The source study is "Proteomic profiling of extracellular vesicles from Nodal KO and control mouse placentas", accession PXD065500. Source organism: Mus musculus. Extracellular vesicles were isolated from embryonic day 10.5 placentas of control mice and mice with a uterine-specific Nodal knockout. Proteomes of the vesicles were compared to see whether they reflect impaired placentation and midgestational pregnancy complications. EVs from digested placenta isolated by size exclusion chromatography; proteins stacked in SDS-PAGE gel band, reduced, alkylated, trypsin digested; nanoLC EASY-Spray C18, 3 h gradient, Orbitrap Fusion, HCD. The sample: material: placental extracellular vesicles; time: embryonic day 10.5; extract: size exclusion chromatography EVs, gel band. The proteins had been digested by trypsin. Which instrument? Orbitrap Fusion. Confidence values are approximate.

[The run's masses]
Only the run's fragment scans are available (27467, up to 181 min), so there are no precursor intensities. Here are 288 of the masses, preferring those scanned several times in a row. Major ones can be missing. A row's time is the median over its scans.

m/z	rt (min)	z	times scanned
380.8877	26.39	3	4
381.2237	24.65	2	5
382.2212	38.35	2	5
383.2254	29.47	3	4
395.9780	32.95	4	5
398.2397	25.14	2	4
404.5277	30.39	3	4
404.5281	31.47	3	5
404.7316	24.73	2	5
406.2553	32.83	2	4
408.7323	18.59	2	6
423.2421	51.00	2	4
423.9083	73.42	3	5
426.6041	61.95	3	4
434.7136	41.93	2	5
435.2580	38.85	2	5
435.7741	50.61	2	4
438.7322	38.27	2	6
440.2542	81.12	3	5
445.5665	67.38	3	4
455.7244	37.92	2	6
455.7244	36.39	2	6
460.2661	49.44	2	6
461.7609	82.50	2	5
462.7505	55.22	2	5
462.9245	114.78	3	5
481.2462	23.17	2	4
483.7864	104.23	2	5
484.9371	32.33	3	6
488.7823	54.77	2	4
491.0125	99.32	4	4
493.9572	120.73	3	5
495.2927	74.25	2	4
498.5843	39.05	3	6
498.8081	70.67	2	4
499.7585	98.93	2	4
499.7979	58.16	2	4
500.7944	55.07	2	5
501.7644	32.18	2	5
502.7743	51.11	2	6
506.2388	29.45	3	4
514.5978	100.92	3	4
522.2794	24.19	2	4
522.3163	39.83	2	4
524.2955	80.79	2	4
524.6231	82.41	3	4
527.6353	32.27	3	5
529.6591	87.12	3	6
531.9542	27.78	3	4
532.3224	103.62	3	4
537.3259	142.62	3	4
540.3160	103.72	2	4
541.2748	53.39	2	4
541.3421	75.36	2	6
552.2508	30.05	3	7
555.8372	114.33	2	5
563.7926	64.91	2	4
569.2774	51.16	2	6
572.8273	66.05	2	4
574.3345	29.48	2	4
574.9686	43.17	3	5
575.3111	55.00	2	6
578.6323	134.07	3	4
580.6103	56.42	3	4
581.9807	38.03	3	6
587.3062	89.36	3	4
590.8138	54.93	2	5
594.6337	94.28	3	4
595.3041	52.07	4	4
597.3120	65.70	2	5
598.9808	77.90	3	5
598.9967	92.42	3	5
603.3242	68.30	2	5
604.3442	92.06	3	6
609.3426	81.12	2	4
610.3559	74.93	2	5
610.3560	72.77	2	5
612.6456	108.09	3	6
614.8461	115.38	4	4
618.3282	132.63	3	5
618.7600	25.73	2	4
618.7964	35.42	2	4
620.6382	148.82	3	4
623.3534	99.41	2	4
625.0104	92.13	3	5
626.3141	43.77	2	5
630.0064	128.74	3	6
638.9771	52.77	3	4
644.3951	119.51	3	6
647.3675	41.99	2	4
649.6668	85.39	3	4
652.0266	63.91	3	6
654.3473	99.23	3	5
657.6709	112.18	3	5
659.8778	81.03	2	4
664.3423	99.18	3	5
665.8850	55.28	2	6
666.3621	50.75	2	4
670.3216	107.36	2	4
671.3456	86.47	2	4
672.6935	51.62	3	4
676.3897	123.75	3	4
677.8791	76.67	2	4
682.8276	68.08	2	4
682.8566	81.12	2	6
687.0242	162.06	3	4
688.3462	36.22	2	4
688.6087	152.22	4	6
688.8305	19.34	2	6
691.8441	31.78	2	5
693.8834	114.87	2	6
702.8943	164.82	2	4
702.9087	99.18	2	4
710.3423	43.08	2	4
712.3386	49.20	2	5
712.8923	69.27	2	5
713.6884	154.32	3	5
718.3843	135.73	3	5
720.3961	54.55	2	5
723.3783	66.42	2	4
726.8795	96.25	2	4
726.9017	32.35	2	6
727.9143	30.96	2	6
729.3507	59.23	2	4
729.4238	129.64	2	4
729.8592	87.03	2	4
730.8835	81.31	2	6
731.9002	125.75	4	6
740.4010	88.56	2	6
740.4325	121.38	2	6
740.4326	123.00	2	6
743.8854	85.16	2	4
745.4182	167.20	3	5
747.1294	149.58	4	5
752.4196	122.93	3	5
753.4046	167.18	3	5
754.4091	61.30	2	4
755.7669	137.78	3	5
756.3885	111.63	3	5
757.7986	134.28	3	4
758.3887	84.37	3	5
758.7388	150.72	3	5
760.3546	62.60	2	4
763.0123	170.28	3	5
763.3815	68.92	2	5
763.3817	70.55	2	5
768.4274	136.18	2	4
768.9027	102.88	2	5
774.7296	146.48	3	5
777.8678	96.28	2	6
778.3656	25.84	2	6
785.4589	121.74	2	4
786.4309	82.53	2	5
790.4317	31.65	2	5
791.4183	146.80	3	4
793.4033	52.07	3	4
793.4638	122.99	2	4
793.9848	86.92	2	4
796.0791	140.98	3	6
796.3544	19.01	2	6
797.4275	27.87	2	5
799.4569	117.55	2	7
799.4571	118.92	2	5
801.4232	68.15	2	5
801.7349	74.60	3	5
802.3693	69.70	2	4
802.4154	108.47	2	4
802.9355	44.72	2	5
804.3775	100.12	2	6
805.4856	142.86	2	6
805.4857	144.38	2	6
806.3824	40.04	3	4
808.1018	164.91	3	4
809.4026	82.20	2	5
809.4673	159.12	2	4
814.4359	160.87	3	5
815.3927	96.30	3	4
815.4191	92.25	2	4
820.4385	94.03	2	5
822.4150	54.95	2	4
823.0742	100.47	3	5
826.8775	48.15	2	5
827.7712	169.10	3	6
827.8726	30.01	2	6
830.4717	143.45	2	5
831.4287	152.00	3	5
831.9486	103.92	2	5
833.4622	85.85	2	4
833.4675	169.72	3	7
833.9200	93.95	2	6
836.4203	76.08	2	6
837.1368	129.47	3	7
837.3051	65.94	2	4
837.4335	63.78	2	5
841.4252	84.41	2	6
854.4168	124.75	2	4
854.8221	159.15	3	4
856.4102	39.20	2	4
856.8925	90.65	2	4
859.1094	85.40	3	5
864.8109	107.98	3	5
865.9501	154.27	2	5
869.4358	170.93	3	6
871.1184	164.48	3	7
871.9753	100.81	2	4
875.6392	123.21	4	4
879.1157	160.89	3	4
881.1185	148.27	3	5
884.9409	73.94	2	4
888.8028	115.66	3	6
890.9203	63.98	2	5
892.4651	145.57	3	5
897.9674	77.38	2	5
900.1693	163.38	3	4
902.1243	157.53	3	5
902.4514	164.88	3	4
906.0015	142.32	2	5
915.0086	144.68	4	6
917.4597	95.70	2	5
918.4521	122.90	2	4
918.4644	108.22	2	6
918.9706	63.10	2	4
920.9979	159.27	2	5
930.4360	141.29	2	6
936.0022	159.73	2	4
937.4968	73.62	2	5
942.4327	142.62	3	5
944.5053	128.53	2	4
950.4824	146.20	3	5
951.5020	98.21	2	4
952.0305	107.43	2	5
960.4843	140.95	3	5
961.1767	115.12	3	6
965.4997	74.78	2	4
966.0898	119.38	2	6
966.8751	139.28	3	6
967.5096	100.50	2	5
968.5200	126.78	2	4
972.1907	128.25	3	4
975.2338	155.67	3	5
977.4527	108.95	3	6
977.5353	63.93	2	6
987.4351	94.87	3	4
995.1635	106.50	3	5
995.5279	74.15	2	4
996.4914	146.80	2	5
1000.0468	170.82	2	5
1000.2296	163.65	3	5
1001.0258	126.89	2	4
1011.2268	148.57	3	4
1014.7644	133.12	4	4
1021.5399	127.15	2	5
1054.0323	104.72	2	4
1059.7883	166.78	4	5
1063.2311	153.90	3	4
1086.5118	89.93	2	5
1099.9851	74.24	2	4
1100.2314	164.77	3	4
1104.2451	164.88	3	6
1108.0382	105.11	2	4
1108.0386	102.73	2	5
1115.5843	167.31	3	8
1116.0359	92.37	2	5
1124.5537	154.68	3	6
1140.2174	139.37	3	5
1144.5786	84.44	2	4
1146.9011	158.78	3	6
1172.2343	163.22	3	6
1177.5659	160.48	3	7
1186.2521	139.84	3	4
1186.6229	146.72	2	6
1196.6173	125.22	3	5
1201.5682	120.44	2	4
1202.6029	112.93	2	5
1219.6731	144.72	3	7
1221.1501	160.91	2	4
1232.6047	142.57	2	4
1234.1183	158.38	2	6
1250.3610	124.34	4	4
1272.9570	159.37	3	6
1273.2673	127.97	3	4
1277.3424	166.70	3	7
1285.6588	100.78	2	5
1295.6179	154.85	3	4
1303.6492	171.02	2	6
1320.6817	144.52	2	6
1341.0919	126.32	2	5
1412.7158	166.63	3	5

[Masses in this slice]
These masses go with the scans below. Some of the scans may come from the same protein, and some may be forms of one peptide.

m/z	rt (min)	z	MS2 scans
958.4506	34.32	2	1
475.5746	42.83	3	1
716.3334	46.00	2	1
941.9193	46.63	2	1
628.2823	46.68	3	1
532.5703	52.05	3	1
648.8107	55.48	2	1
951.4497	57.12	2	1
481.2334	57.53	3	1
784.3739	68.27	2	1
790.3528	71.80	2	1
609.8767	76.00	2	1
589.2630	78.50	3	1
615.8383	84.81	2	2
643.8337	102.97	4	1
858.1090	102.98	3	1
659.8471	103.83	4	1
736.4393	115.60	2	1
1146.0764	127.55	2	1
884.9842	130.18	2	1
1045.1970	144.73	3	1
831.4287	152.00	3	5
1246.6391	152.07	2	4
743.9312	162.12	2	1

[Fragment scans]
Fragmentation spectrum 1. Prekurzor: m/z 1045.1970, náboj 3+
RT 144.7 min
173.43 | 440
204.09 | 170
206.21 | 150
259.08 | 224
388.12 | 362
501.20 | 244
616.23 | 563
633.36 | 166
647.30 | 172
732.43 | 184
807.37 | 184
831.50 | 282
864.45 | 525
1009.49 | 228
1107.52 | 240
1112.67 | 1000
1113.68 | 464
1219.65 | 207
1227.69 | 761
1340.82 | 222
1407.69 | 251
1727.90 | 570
Explained peaks: 633.36 (y6), 732.43 (y7 +V), 831.50 (y8 +V), 1112.67 (y11 +PAL), 1227.69 (y12 +D), 1340.82 (y13 +I), 1727.90 (y16 +PC[+58.0055]E), 864.45 (y16^2), 807.37 (b7), 1219.65 (y24-H2O^2), 1407.69 (y27-H2O^2), 259.08 (int(PC[+58.0055])), 388.12 (int(PC[+58.0055]E)), 501.20 (int(LPC[+58.0055]E)), 616.23 (int(PC[+58.0055]EID)), 1113.68 (y11 iso1)
Peptide candidates:
* VAMNVYELSSAAGLPC[+58.0055]EIDPALVVALSSQK | good
From: Nck-associated protein 1 (Nckap1, P28660)

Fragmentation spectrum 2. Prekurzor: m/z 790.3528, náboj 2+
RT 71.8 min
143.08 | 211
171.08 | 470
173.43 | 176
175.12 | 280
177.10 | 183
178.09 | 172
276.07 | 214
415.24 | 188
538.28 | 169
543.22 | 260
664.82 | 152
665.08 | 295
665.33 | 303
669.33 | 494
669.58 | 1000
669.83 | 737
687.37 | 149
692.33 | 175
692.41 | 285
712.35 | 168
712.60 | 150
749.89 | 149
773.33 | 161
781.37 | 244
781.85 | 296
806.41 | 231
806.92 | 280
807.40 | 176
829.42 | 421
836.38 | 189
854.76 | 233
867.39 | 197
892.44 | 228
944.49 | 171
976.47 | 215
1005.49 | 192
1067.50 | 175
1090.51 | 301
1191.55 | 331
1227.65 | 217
Explained peaks: 175.12 (y1 +R), 976.47 (y8), 1090.51 (y9 +N), 1191.55 (y10 +T), 276.07 (b2 +NC[+58.0055])
Peptide candidates:
* NC[+58.0055]LTNFHGMDLTR | good
From: Small ribosomal subunit protein eS1 (Rps3a, P97351)

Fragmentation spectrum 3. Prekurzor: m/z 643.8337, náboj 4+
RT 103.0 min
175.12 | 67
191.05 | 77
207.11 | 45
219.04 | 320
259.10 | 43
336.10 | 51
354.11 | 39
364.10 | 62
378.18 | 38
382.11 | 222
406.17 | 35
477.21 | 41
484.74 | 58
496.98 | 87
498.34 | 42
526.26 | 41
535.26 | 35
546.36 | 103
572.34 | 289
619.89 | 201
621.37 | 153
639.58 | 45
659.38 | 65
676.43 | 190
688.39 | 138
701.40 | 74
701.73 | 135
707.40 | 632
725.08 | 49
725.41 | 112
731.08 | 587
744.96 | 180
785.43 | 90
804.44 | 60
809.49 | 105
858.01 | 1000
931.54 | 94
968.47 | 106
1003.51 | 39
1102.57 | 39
Explained peaks: 175.12 (y1 +R), 498.34 (y4 +PII), 546.36 (y10^2), 619.89 (y11^2 +F), 676.43 (y12^2 +I), 744.96 (y13^2 +H), 496.98 (y13^3), 809.49 (y14^2 +E), 858.01 (y15^2 +P), 572.34 (y15^3), 931.54 (y16^2 +F), 621.37 (y16^3), 659.38 (y17^3 +N), 688.39 (y18^3 +S), 707.40 (y19^3 +G), 731.08 (y20^3 +A), 785.43 (y21^3 +Y), 804.44 (y22^3 +G), 219.04 (b2 +C[+58.0055]G), 382.11 (b3 +Y), 364.10 (b3-H2O), 191.05 (a2), 354.11 (a3), 639.58 (prec-NH3^4), 259.10 (int(GSN)), 406.17 (int(GSNF))
Peptide candidates:
* C[+58.0055]GYAGSNFPEHIFPALVGRPIIR | good
From: Actin-related protein 2 (Actr2, P61161)

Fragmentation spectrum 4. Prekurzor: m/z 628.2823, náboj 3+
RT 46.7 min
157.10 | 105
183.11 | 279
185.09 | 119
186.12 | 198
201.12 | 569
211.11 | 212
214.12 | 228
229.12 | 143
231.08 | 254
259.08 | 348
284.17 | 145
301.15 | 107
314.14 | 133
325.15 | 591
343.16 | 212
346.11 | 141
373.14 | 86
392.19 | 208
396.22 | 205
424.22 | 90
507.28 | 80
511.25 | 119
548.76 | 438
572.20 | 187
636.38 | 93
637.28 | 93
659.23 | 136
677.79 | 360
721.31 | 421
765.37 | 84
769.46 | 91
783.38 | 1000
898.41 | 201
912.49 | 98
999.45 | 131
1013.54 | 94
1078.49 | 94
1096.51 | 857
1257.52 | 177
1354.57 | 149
Explained peaks: 284.17 (y2 +HK), 783.38 (y6), 392.19 (y6^2), 898.41 (y7 +D), 999.45 (y8 +T), 1096.51 (y9 +P), 548.76 (y9^2), 1257.52 (y10 +C[+58.0055]), 1354.57 (y11 +P), 677.79 (y11^2), 721.31 (y12^2 +S), 229.12 (b2 +EV), 343.16 (b3 +N), 1078.49 (y9-H2O), 211.11 (b2-H2O), 325.15 (b3-H2O), 424.22 (b4-H2O), 511.25 (b5-H2O), 201.12 (a2), 157.10 (int(SP-CO)), 185.09 (int(SP)), 186.12 (int(VN-CO)), 214.12 (int(VN)), 231.08 (int(PC[+58.0055]-CO)), 259.08 (int(PC[+58.0055])), 301.15 (int(NVS)), 314.14 (int(PTD)), 346.11 (int(SPC[+58.0055])), 572.20 (int(PC[+58.0055]PTD)), 637.28 (int(PC[+58.0055]QLH))
Peptide candidates:
* EVNVSPC[+58.0055]PTDPC[+58.0055]QLHK | good
From: NPC intracellular cholesterol transporter 2 (Npc2, Q9Z0J0)

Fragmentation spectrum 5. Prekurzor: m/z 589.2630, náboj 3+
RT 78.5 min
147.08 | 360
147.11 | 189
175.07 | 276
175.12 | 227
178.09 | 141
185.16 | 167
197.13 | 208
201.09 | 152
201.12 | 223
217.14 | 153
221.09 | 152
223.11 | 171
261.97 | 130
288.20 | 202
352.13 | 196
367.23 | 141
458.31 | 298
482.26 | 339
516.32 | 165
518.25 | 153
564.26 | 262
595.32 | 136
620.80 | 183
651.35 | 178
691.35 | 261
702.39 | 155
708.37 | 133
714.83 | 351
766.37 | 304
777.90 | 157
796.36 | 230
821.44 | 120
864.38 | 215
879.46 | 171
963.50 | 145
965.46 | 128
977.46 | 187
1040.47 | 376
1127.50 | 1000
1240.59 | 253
Explained peaks: 147.11 (y1 +K), 651.35 (y5), 766.37 (y6 +D), 879.46 (y7 +L), 1040.47 (y8 +C[+58.0055]), 1127.50 (y9 +S), 564.26 (y9^2), 1240.59 (y10 +I), 620.80 (y10^2), 714.83 (y12^2 +GM), 796.36 (y13^2 +Y), 175.07 (b2 +SS), 147.08 (a2), 201.12 (int(IS)), 221.09 (int(YG)), 352.13 (int(YGM))
Peptide candidates:
* SSYGMISC[+58.0055]LDNDFKK | good
From: Prolactin-2C5 (Prl2c5, Q9JLV9)

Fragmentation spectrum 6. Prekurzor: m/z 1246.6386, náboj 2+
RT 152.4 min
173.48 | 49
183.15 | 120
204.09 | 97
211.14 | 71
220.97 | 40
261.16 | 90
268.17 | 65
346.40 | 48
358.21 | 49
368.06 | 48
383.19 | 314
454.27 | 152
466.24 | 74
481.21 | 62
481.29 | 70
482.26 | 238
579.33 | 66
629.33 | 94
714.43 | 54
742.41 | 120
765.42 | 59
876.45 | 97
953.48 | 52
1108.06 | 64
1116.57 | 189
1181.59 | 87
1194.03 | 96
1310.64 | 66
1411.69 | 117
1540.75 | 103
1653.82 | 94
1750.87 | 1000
Explained peaks: 466.24 (y3 +YQR), 579.33 (y4 +L), 953.48 (y7 +TSW), 1181.59 (y9 +DL), 1310.64 (y10 +E), 1411.69 (y11 +T), 1540.75 (y12 +E), 1653.82 (y13 +L), 1750.87 (y14 +P), 1116.57 (y19^2), 261.16 (b2 +IF), 358.21 (b3 +P), 742.41 (b7), 1108.06 (y19-NH3^2), 714.43 (a7), 183.15 (int(PI-CO)), 211.14 (int(PI)), 268.17 (int(PIG)), 383.19 (int(PIGD)), 482.26 (int(PIGDV))
Peptide candidates:
* IFPIGDVPLETEDLTSWLYQR | firm
From: Acyl-CoA:lysophosphatidylglycerol acyltransferase 1 (Lpgat1, Q91YX5)

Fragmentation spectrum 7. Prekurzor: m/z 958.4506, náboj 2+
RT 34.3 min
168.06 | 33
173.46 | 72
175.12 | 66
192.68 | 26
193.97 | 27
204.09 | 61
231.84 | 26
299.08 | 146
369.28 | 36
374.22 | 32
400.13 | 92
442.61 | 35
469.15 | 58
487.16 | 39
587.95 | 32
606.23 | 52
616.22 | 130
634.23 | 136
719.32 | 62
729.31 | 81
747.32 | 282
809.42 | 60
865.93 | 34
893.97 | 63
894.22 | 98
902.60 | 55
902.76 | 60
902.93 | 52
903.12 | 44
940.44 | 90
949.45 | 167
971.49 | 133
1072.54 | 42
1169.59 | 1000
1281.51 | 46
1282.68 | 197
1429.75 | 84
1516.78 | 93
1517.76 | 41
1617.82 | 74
Explained peaks: 175.12 (y1 +R), 374.22 (y3 +QA), 971.49 (y8), 1072.54 (y9 +T), 1169.59 (y10 +P), 1282.68 (y11 +L), 1429.75 (y12 +F), 1516.78 (y13 +S), 1617.82 (y14 +T), 809.42 (y14^2), 299.08 (b2 +C[+58.0055]H), 400.13 (b3 +T), 487.16 (b4 +S), 634.23 (b5 +F), 747.32 (b6 +L), 469.15 (b4-H2O), 616.22 (b5-H2O), 729.31 (b6-H2O), 606.23 (a5), 719.32 (a6), 949.45 (prec-H2O^2), 1517.76 (y13 iso1)
Peptide candidates:
* C[+58.0055]HTSFLPTPENKEQAR | good
From: Prolactin-2C5 (Prl2c5, Q9JLV9)

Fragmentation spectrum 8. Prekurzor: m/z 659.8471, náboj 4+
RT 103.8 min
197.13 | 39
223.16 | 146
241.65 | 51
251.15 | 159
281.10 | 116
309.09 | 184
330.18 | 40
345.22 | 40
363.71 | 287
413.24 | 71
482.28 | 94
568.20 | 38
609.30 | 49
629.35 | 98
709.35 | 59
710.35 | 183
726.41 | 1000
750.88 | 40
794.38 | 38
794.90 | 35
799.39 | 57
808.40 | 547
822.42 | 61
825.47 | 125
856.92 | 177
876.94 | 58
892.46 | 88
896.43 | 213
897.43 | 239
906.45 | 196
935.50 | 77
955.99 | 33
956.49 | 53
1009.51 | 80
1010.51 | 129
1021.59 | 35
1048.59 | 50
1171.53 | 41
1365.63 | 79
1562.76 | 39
Explained peaks: 345.22 (y3 +LGR), 482.28 (y4 +H), 241.65 (y4^2), 629.35 (y5 +F), 726.41 (y6 +P), 363.71 (y6^2), 825.47 (y7 +V), 413.24 (y7^2), 1021.59 (y9 +PV), 794.90 (y14^2), 251.15 (b2 +HI), 822.42 (b7), 935.50 (b8 +I), 1048.59 (b9 +L), 750.88 (b13^2), 808.40 (b14^2 +D), 856.92 (b15^2 +P), 906.45 (b16^2 +V), 955.99 (b17^2 +V), 799.39 (b14-H2O^2), 223.16 (a2), 197.13 (int(PV)), 956.49 (b17^2 iso1)
Peptide candidates:
* HISC[+58.0055]PLLILHAEDDPVVPFHLGR | good
From: Lysophosphatidylserine lipase ABHD12 (Abhd12, Q99LR1)

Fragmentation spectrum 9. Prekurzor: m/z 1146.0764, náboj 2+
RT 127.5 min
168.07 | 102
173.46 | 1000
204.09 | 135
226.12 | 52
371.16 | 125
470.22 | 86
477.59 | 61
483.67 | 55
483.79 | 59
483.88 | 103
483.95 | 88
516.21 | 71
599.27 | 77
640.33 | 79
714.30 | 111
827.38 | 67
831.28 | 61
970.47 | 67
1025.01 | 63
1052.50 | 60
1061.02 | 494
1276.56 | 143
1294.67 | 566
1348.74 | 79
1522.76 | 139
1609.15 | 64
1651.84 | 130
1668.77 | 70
Explained peaks: 1294.67 (y12), 1522.76 (y14 +DL), 1061.02 (y20^2), 640.33 (b7), 1651.84 (b16), 1052.50 (y20-NH3^2), 371.16 (int(PTGD)), 470.22 (int(PTGDV)), 599.27 (int(PTGDVE))
Peptide candidates:
* AVPTGDVEDLPC[+58.0055]GLLLSSVGYK | tentative
From: NADPH:adrenodoxin oxidoreductase, mitochondrial (Fdxr, Q61578), if the peptide is right

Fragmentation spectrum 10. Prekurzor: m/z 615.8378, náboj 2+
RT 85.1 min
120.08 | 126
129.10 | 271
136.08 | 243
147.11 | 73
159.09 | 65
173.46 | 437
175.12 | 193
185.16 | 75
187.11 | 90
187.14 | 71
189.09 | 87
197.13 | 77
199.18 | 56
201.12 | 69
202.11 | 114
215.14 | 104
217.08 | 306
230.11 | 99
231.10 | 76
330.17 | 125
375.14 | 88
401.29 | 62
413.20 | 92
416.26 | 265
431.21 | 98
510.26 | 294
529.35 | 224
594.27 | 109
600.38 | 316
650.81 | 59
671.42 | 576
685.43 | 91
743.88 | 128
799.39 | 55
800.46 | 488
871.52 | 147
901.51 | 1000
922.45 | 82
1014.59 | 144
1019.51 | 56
Explained peaks: 175.12 (y1 +R), 416.26 (y4 +GAL), 529.35 (y5 +L), 600.38 (y6 +A), 671.42 (y7 +A), 800.46 (y8 +E), 901.51 (y9 +T), 1014.59 (y10 +I), 217.08 (b2 +TD), 330.17 (b3 +I), 431.21 (b4 +T), 413.20 (b4-H2O), 189.09 (a2), 187.14 (int(IT-CO)), 197.13 (int(IT-H2O)), 215.14 (int(IT)), 231.10 (int(TE))
Peptide candidates:
* TDITEAALGALR | firm
From: NADPH:adrenodoxin oxidoreductase, mitochondrial (Fdxr, Q61578)

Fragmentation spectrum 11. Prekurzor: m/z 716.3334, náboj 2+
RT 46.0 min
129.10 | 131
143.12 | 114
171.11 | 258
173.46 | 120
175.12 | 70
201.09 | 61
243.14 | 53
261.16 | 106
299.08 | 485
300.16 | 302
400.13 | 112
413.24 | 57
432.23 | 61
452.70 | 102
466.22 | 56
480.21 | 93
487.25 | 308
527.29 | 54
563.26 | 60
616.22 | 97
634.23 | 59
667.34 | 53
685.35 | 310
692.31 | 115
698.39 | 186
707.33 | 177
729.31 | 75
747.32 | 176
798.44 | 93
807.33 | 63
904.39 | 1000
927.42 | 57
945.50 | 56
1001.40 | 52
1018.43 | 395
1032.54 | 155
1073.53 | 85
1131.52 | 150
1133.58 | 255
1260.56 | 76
Against scan 7, the neutral mass is about 484.23 Da lighter. Recurring here: that scan's b2, b3, b5 and b6. Moved by the same mass: that scan's y8 to 487.25 (y4 here), y10 to 685.35 (y6 here), y11 to 798.44 (y7 here), y13 to 1032.54 (y9 here), y14 to 1133.58 (y10 here).
Explained peaks: 261.16 (y2 +NK), 487.25 (y4 +PE), 685.35 (y6 +PT), 798.44 (y7 +L), 1032.54 (y9 +SF), 1133.58 (y10 +T), 299.08 (b2 +C[+58.0055]H), 400.13 (b3 +T), 634.23 (b5 +SF), 747.32 (b6 +L), 129.10 (y1-H2O), 667.34 (y6-H2O), 616.22 (b5-H2O), 729.31 (b6-H2O), 707.33 (prec-H2O^2)
Peptide candidates:
* C[+58.0055]HTSFLPTPENK | good
From: Prolactin-2C5 (Prl2c5, Q9JLV9)

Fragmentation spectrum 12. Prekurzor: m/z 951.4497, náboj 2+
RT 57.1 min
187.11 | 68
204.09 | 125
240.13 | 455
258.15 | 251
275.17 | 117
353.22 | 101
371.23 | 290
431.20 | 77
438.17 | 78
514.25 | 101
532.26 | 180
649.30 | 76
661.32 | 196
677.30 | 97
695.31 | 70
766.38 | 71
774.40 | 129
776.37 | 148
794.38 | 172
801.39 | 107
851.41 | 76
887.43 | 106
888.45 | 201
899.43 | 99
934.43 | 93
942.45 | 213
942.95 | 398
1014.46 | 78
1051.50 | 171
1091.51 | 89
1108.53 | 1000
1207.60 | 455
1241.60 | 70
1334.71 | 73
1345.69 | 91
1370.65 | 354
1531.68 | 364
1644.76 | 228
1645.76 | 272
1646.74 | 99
Explained peaks: 275.17 (y2 +QK), 661.32 (y5 +EQE), 774.40 (y6 +I), 888.45 (y7 +N), 1051.50 (y8 +Y), 1108.53 (y9 +G), 1207.60 (y10 +V), 1531.68 (y12 +C[+58.0055]Y), 1644.76 (y13 +L), 258.15 (b2 +EK), 371.23 (b3 +L), 695.31 (b5 +C[+58.0055]Y), 794.38 (b6 +V), 851.41 (b7 +G), 1014.46 (b8 +Y), 1241.60 (b10 +NI), 1091.51 (y9-NH3), 240.13 (b2-H2O), 353.22 (b3-H2O), 677.30 (b5-H2O), 776.37 (b6-H2O), 766.38 (a6), 942.45 (prec-H2O^2), 942.95 (prec-NH3^2), 438.17 (int(LC[+58.0055]Y)), 1645.76 (y13 iso1), 1646.74 (y13 iso2)
Peptide candidates:
* EKLC[+58.0055]YVGYNIEQEQK | good
From: Actin-related protein 2 (Actr2, P61161)

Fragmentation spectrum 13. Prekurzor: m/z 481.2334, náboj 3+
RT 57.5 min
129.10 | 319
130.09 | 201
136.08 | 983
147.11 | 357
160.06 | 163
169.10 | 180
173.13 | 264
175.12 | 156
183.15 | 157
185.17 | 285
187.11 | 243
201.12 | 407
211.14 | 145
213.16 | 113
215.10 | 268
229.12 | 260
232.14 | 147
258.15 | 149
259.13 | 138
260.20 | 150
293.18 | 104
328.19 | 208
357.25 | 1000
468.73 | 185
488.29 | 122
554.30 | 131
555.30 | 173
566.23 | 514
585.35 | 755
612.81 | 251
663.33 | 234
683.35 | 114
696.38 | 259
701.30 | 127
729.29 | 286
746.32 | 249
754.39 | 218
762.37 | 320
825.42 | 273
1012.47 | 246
Explained peaks: 147.11 (y1 +K), 260.20 (y2 +L), 357.25 (y3 +P), 488.29 (y4 +M), 585.35 (y5 +P), 293.18 (y5^2), 258.15 (b2 +KE), 566.23 (b4 +C[+58.0055]F), 729.29 (b5 +Y), 129.10 (y1-H2O), 130.09 (y1-NH3), 696.38 (y6-NH3), 701.30 (a5), 183.15 (int(PL-CO)), 211.14 (int(PL)), 136.08 (imm. Y)
Peptide candidates:
* KEC[+58.0055]FYQPMPLK | good
From: Transmembrane emp24 domain-containing protein 5 (Tmed5, Q9CXE7)

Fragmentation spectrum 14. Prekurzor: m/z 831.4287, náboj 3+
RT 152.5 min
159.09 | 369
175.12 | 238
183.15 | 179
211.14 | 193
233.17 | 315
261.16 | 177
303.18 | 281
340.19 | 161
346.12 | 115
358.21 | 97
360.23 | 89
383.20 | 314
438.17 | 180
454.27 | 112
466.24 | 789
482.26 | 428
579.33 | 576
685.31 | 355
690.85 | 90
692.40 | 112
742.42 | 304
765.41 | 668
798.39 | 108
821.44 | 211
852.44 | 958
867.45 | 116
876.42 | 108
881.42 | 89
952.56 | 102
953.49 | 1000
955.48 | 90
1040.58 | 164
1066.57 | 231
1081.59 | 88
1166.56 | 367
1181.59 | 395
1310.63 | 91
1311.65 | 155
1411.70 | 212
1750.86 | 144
Same neutral mass as scan 6, in a different charge state and at about the same time. Shared peaks include scan 6's b7, y3, y4, y7, y9, y10, y11 and y14.
Explained peaks: 175.12 (y1 +R), 303.18 (y2 +Q), 466.24 (y3 +Y), 579.33 (y4 +L), 765.41 (y5 +W), 852.44 (y6 +S), 953.49 (y7 +T), 1066.57 (y8 +L), 1181.59 (y9 +D), 1310.63 (y10 +E), 1411.70 (y11 +T), 1750.86 (y14 +PLE), 261.16 (b2 +IF), 358.21 (b3 +P), 742.42 (b7), 952.56 (b9 +PL), 1081.59 (b10 +E), 233.17 (a2), 183.15 (int(PI-CO)), 211.14 (int(PI)), 340.19 (int(PLE)), 346.12 (int(TED)), 383.20 (int(PIGD)), 482.26 (int(PIGDV)), 685.31 (int(PLETED)), 159.09 (imm. W)
Peptide candidates:
* IFPIGDVPLETEDLTSWLYQR | firm
From: Acyl-CoA:lysophosphatidylglycerol acyltransferase 1 (Lpgat1, Q91YX5)

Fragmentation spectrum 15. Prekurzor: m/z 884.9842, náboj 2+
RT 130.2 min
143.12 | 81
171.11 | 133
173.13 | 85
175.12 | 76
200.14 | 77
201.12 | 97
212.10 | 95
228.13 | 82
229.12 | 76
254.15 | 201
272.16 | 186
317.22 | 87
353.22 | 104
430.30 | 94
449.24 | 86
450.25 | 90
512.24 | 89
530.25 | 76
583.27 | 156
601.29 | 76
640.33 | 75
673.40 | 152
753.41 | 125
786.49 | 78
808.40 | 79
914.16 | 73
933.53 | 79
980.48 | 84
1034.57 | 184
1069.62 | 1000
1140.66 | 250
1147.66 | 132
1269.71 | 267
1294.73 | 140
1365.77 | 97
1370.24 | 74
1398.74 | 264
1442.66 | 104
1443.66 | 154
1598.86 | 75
Explained peaks: 317.22 (y3 +VAK), 430.30 (y4 +I), 673.40 (y6 +GW), 786.49 (y7 +L), 1069.62 (y9 +PW), 1140.66 (y10 +A), 1269.71 (y11 +E), 1398.74 (y12 +E), 1598.86 (y14 +TV), 171.11 (b2 +AV), 272.16 (b3 +T), 200.14 (y2-H2O), 201.12 (y2-NH3), 254.15 (b3-H2O), 353.22 (b4-H2O), 143.12 (a2), 229.12 (int(VE)), 640.33 (int(PWLGW)), 753.41 (int(PWLGWI))
Peptide candidates:
* AVTVEEAPWLGWIVAK | firm
From: Acyl-CoA:lysophosphatidylglycerol acyltransferase 1 (Lpgat1, Q91YX5)

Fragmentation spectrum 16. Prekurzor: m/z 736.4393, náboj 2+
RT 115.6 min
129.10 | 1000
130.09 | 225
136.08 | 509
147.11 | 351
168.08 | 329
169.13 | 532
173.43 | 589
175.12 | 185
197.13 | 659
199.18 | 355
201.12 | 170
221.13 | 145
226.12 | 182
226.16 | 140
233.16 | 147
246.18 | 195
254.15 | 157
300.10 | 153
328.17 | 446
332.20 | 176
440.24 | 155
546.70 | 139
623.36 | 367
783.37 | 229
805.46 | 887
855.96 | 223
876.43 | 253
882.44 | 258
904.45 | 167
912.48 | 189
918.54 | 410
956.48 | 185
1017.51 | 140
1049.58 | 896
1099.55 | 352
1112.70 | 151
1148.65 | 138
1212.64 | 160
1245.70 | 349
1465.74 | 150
Explained peaks: 147.11 (y1 +K), 332.20 (y3 +QG), 805.46 (y8), 918.54 (y9 +L), 1049.58 (y10 +M), 1148.65 (y11 +V), 1245.70 (y12 +P), 623.36 (y12^2), 129.10 (y1-H2O), 130.09 (y1-NH3), 199.18 (a2), 328.17 (int(PVM))
Peptide candidates:
* LIPVMLGGVFIQGK | firm
From: Adenosine 3'-phospho 5'-phosphosulfate transporter 2 (Slc35b3, Q922Q5)
Probably mixed in: TRLQQELDDLLVDLDHQR [z=3] - 175.12 (y1), 440.24 (y3), 783.37 (y6), 882.44 (y7), 1099.55 (b9), 1212.64 (b10)

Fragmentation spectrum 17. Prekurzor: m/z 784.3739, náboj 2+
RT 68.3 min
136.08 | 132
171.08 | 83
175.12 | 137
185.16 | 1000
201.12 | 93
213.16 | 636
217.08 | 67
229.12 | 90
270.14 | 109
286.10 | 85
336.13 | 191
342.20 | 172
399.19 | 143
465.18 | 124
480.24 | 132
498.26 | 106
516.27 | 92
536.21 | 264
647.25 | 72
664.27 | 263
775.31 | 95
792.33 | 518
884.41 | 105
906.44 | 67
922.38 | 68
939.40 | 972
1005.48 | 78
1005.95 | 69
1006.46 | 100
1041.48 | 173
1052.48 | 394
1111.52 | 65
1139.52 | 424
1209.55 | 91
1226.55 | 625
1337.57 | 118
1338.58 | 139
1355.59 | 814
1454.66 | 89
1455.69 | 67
Explained peaks: 175.12 (y1 +R), 336.13 (y2 +C[+58.0055]), 465.18 (y3 +E), 536.21 (y4 +A), 664.27 (y5 +Q), 792.33 (y6 +Q), 939.40 (y7 +F), 1052.48 (y8 +L), 1139.52 (y9 +S), 1226.55 (y10 +S), 1355.59 (y11 +E), 1454.66 (y12 +V), 213.16 (b2 +IV), 342.20 (b3 +E), 516.27 (b5 +SS), 647.25 (y5-NH3), 922.38 (y7-NH3), 1337.57 (y11-H2O), 498.26 (b5-H2O), 185.16 (a2), 201.12 (int(SL)), 217.08 (int(ES)), 229.12 (int(VE)), 1338.58 (y11-H2O iso1)
Peptide candidates:
* IVESSLFQQAEC[+58.0055]R | good
From: Dedicator of cytokinesis protein 5 (Dock5, B2RY04)

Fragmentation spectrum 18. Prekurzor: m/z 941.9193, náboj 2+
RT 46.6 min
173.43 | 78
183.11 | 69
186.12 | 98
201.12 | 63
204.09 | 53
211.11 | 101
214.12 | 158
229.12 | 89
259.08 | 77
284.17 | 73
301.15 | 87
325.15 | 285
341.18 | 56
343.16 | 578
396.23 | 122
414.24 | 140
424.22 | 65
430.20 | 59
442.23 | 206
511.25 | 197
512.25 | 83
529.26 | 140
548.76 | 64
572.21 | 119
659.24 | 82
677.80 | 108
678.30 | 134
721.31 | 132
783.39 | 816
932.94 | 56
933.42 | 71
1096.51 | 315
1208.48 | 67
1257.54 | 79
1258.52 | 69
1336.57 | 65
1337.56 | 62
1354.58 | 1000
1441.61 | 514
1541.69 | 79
Same neutral mass as scan 4, at another charge and at about the same time. Recurring here: scan 4's y2, y6, y9, y9^2, y10, y11, y11^2 and y12^2.
Explained peaks: 284.17 (y2 +HK), 783.39 (y6), 1096.51 (y9 +PTD), 548.76 (y9^2), 1257.54 (y10 +C[+58.0055]), 1354.58 (y11 +P), 677.80 (y11^2), 1441.61 (y12 +S), 721.31 (y12^2), 229.12 (b2 +EV), 343.16 (b3 +N), 442.23 (b4 +V), 529.26 (b5 +S), 1336.57 (y11-H2O), 1337.56 (y11-NH3), 211.11 (b2-H2O), 325.15 (b3-H2O), 424.22 (b4-H2O), 511.25 (b5-H2O), 201.12 (a2), 414.24 (a4), 186.12 (int(VN-CO)), 214.12 (int(VN)), 259.08 (int(PC[+58.0055])), 301.15 (int(NVS)), 572.21 (int(PC[+58.0055]PTD)), 678.30 (y11^2 iso1)
Peptide candidates:
* EVNVSPC[+58.0055]PTDPC[+58.0055]QLHK | good
From: NPC intracellular cholesterol transporter 2 (Npc2, Q9Z0J0)

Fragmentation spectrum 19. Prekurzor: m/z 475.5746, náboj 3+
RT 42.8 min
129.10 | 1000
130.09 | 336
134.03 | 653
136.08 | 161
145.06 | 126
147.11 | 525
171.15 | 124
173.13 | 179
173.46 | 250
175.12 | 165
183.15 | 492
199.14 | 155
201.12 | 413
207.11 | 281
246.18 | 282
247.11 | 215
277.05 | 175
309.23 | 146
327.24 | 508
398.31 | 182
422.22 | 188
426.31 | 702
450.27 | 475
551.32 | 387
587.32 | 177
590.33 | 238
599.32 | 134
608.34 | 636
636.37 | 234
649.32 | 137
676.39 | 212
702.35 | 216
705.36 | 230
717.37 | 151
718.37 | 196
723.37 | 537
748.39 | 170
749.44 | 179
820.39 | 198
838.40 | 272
Explained peaks: 147.11 (y1 +K), 246.18 (y2 +V), 450.27 (y4 +GF), 551.32 (y5 +T), 608.34 (y6 +G), 723.37 (y7 +N[+0.9840]), 838.40 (y8 +D), 327.24 (b3 +KVV), 426.31 (b4 +V), 587.32 (b5 +C[+58.0055]), 702.35 (b6 +D), 129.10 (y1-H2O), 130.09 (y1-NH3), 590.33 (y6-H2O), 705.36 (y7-H2O), 820.39 (y8-H2O), 309.23 (b3-H2O), 398.31 (a4), 171.15 (int(VV-CO)), 199.14 (int(VV)), 277.05 (int(C[+58.0055]D))
Peptide candidates:
* KVVVC[+58.0055]DN[+0.9840]GTGFVK | good
From: Actin-related protein 2 (Actr2, P61161)

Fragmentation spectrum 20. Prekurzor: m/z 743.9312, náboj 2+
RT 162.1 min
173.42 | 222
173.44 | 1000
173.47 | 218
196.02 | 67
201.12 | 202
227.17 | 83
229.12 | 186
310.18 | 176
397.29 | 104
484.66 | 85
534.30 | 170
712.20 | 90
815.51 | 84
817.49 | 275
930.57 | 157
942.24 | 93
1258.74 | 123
Explained peaks: 534.30 (y4), 817.49 (y7 +GLL), 930.57 (y8 +I), 1258.74 (y12), 229.12 (b2 +DI), 201.12 (a2), 397.29 (int(LIGL))
Peptide candidates:
* DIASGLIGLLLIC[+58.0055]K | good
From: Coagulation factor V (F5, O88783)

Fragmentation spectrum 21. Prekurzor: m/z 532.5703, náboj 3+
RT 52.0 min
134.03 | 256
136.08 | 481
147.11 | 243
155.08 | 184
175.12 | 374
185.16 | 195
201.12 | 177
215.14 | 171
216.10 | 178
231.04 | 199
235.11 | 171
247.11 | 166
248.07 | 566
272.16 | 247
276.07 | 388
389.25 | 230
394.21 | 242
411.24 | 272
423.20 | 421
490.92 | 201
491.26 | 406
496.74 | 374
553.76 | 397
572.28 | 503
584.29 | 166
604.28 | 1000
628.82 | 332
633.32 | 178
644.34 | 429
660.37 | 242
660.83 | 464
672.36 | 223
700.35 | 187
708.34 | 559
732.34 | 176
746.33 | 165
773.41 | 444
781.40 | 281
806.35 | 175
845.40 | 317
Explained peaks: 175.12 (y1 +R), 389.25 (y3 +LT), 708.34 (y6 +GM[+15.9949]D), 845.40 (y7 +H), 423.20 (y7^2), 496.74 (y8^2 +F), 553.76 (y9^2 +N), 604.28 (y10^2 +T), 660.83 (y11^2 +L), 276.07 (b2 +NC[+58.0055]), 644.34 (y6-CH4SO), 781.40 (y7-CH4SO), 572.28 (y10-CH4SO^2), 628.82 (y11-CH4SO^2), 248.07 (a2), 215.14 (int(LT)), 216.10 (int(TN))
Peptide candidates:
* NC[+58.0055]LTNFHGM[+15.9949]DLTR | good
From: Small ribosomal subunit protein eS1 (Rps3a, P97351)

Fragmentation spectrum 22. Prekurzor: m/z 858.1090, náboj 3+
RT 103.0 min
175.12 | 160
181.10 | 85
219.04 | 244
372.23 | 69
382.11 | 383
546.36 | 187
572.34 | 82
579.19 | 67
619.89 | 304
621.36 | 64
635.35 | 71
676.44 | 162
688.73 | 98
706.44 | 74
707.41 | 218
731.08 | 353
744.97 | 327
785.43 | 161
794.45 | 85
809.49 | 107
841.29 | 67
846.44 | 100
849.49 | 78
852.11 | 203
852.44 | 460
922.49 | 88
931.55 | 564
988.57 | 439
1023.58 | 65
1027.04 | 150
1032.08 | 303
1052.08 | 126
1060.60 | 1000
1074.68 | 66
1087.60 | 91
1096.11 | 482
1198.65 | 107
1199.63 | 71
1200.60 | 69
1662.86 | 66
Same neutral mass as scan 3, in a different charge state and at about the same time. The peaks in common include scan 3's y10^2, y11^2, y12^2, y13^2, y14^2, y16^2, y20^3 and y21^3.
Explained peaks: 175.12 (y1 +R), 546.36 (y10^2), 619.89 (y11^2 +F), 676.44 (y12^2 +I), 744.97 (y13^2 +H), 809.49 (y14^2 +E), 931.55 (y16^2 +FP), 988.57 (y17^2 +N), 1032.08 (y18^2 +S), 1060.60 (y19^2 +G), 1096.11 (y20^2 +A), 731.08 (y20^3), 785.43 (y21^3 +Y), 219.04 (b2 +C[+58.0055]G), 382.11 (b3 +Y), 1074.68 (y10-NH3), 1023.58 (y18-NH3^2), 1052.08 (y19-NH3^2), 1087.60 (y20-NH3^2), 579.19 (b6-H2O), 841.29 (b8-NH3), 852.11 (prec-H2O^3), 852.44 (prec-NH3^3)
Peptide candidates:
* C[+58.0055]GYAGSNFPEHIFPALVGRPIIR | good
From: Actin-related protein 2 (Actr2, P61161)

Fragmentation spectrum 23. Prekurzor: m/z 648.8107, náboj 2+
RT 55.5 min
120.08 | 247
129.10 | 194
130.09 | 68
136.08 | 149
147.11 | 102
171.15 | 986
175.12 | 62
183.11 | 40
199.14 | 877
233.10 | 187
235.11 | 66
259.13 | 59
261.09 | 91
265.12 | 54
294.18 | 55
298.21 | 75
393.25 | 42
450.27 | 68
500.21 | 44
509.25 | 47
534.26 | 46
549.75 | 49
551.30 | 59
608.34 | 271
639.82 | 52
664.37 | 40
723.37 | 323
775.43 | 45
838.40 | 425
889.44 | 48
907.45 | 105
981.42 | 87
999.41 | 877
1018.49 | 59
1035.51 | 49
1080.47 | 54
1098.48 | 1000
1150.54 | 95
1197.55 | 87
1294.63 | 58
Compared with scan 19, this peptide measures about 128.10 Da lighter. Recurring here: scan 19's y1, y4, y6, y7 and y8. Moved by the same mass: that scan's b3 to 199.14 (b2 here), b4 to 298.21 (b3 here).
Explained peaks: 147.11 (y1 +K), 393.25 (y3 +FV), 450.27 (y4 +G), 608.34 (y6 +GT), 723.37 (y7 +N[+0.9840]), 838.40 (y8 +D), 999.41 (y9 +C[+58.0055]), 500.21 (y9^2), 1098.48 (y10 +V), 549.75 (y10^2), 1197.55 (y11 +V), 199.14 (b2 +VV), 298.21 (b3 +V), 129.10 (y1-H2O), 130.09 (y1-NH3), 1080.47 (y10-H2O), 171.15 (a2), 233.10 (int(VC[+58.0055]-CO)), 261.09 (int(VC[+58.0055])), 120.08 (imm. F)
Peptide candidates:
* VVVC[+58.0055]DN[+0.9840]GTGFVK | good
From: Actin-related protein 2 (Actr2, P61161)

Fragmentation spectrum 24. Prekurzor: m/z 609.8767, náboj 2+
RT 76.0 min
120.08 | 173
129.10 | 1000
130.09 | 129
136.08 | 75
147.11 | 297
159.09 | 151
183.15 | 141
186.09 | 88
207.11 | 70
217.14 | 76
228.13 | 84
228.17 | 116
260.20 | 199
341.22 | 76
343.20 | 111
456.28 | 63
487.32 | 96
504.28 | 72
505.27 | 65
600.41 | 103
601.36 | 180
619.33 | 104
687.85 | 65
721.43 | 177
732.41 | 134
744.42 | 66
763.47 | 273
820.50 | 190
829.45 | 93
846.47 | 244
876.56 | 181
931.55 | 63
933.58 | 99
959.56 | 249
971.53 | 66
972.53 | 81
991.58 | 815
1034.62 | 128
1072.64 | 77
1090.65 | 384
Explained peaks: 147.11 (y1 +K), 260.20 (y2 +L), 487.32 (y4 +NI), 600.41 (y5 +L), 763.47 (y6 +Y), 876.56 (y7 +I), 991.58 (y8 +D), 1090.65 (y9 +V), 228.17 (b2 +KV), 343.20 (b3 +D), 456.28 (b4 +I), 846.47 (b7 +YLN), 959.56 (b8 +I), 1072.64 (b9 +L), 129.10 (y1-H2O), 130.09 (y1-NH3), 829.45 (b7-NH3), 931.55 (a8), 601.36 (prec-NH3^2), 228.13 (int(LN)), 341.22 (int(LNI)), 504.28 (int(IYLN)), 505.27 (int(DIYL)), 136.08 (imm. Y)
Peptide candidates:
* KVDIYLNILK | firm
From: Prolactin-2C5 (Prl2c5, Q9JLV9)
Probably mixed in: GQTLVVQFTVK [z=2] - 186.09 (b2), 721.43 (y6), 820.50 (y7), 933.58 (y8), 1034.62 (y9)

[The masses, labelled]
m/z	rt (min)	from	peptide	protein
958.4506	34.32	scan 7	C[+58.0055]HTSFLPTPENKEQAR	Prl2c5
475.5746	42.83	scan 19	KVVVC[+58.0055]DN[+0.9840]GTGFVK	Actr2
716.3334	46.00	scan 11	C[+58.0055]HTSFLPTPENK	Prl2c5
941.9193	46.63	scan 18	EVNVSPC[+58.0055]PTDPC[+58.0055]QLHK	Npc2
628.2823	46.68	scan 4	EVNVSPC[+58.0055]PTDPC[+58.0055]QLHK	Npc2
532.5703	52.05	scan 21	NC[+58.0055]LTNFHGM[+15.9949]DLTR	Rps3a
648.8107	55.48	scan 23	VVVC[+58.0055]DN[+0.9840]GTGFVK	Actr2
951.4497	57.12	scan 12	EKLC[+58.0055]YVGYNIEQEQK	Actr2
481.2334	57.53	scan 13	KEC[+58.0055]FYQPMPLK	Tmed5
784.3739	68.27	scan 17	IVESSLFQQAEC[+58.0055]R	Dock5
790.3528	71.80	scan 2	NC[+58.0055]LTNFHGMDLTR	Rps3a
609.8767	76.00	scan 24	KVDIYLNILK	Prl2c5
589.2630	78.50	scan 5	SSYGMISC[+58.0055]LDNDFKK	Prl2c5
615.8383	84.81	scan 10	TDITEAALGALR	Fdxr
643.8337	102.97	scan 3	C[+58.0055]GYAGSNFPEHIFPALVGRPIIR	Actr2
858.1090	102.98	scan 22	C[+58.0055]GYAGSNFPEHIFPALVGRPIIR	Actr2
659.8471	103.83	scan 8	HISC[+58.0055]PLLILHAEDDPVVPFHLGR	Abhd12
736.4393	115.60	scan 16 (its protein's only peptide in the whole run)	LIPVMLGGVFIQGK	Slc35b3 (rests on one peptide)
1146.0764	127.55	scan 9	AVPTGDVEDLPC[+58.0055]GLLLSSVGYK (uncertain)	Fdxr, if the peptide is right
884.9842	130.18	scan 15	AVTVEEAPWLGWIVAK	Lpgat1
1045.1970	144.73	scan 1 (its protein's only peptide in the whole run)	VAMNVYELSSAAGLPC[+58.0055]EIDPALVVALSSQK	Nckap1 (rests on one peptide)
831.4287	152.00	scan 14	IFPIGDVPLETEDLTSWLYQR	Lpgat1
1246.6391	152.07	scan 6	IFPIGDVPLETEDLTSWLYQR	Lpgat1
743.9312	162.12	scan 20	DIASGLIGLLLIC[+58.0055]K	F5

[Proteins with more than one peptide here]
- Scans 3, 12, 19, 22 and 23: 4 peptides of Actin-related protein 2 (Actr2, P61161). These scans cover residues 7-42 and 218-232 of its 394 residues.
- Scans 5, 7, 11 and 24: 4 peptides of Prolactin-2C5 (Prl2c5, Q9JLV9). These scans cover residues 87-102 and 190-213 of its 222 residues.
- Scans 6, 14 and 15: 2 peptides of Acyl-CoA:lysophosphatidylglycerol acyltransferase 1 (Lpgat1, Q91YX5). These scans cover residues 2-17 and 286-306 of its 370 residues.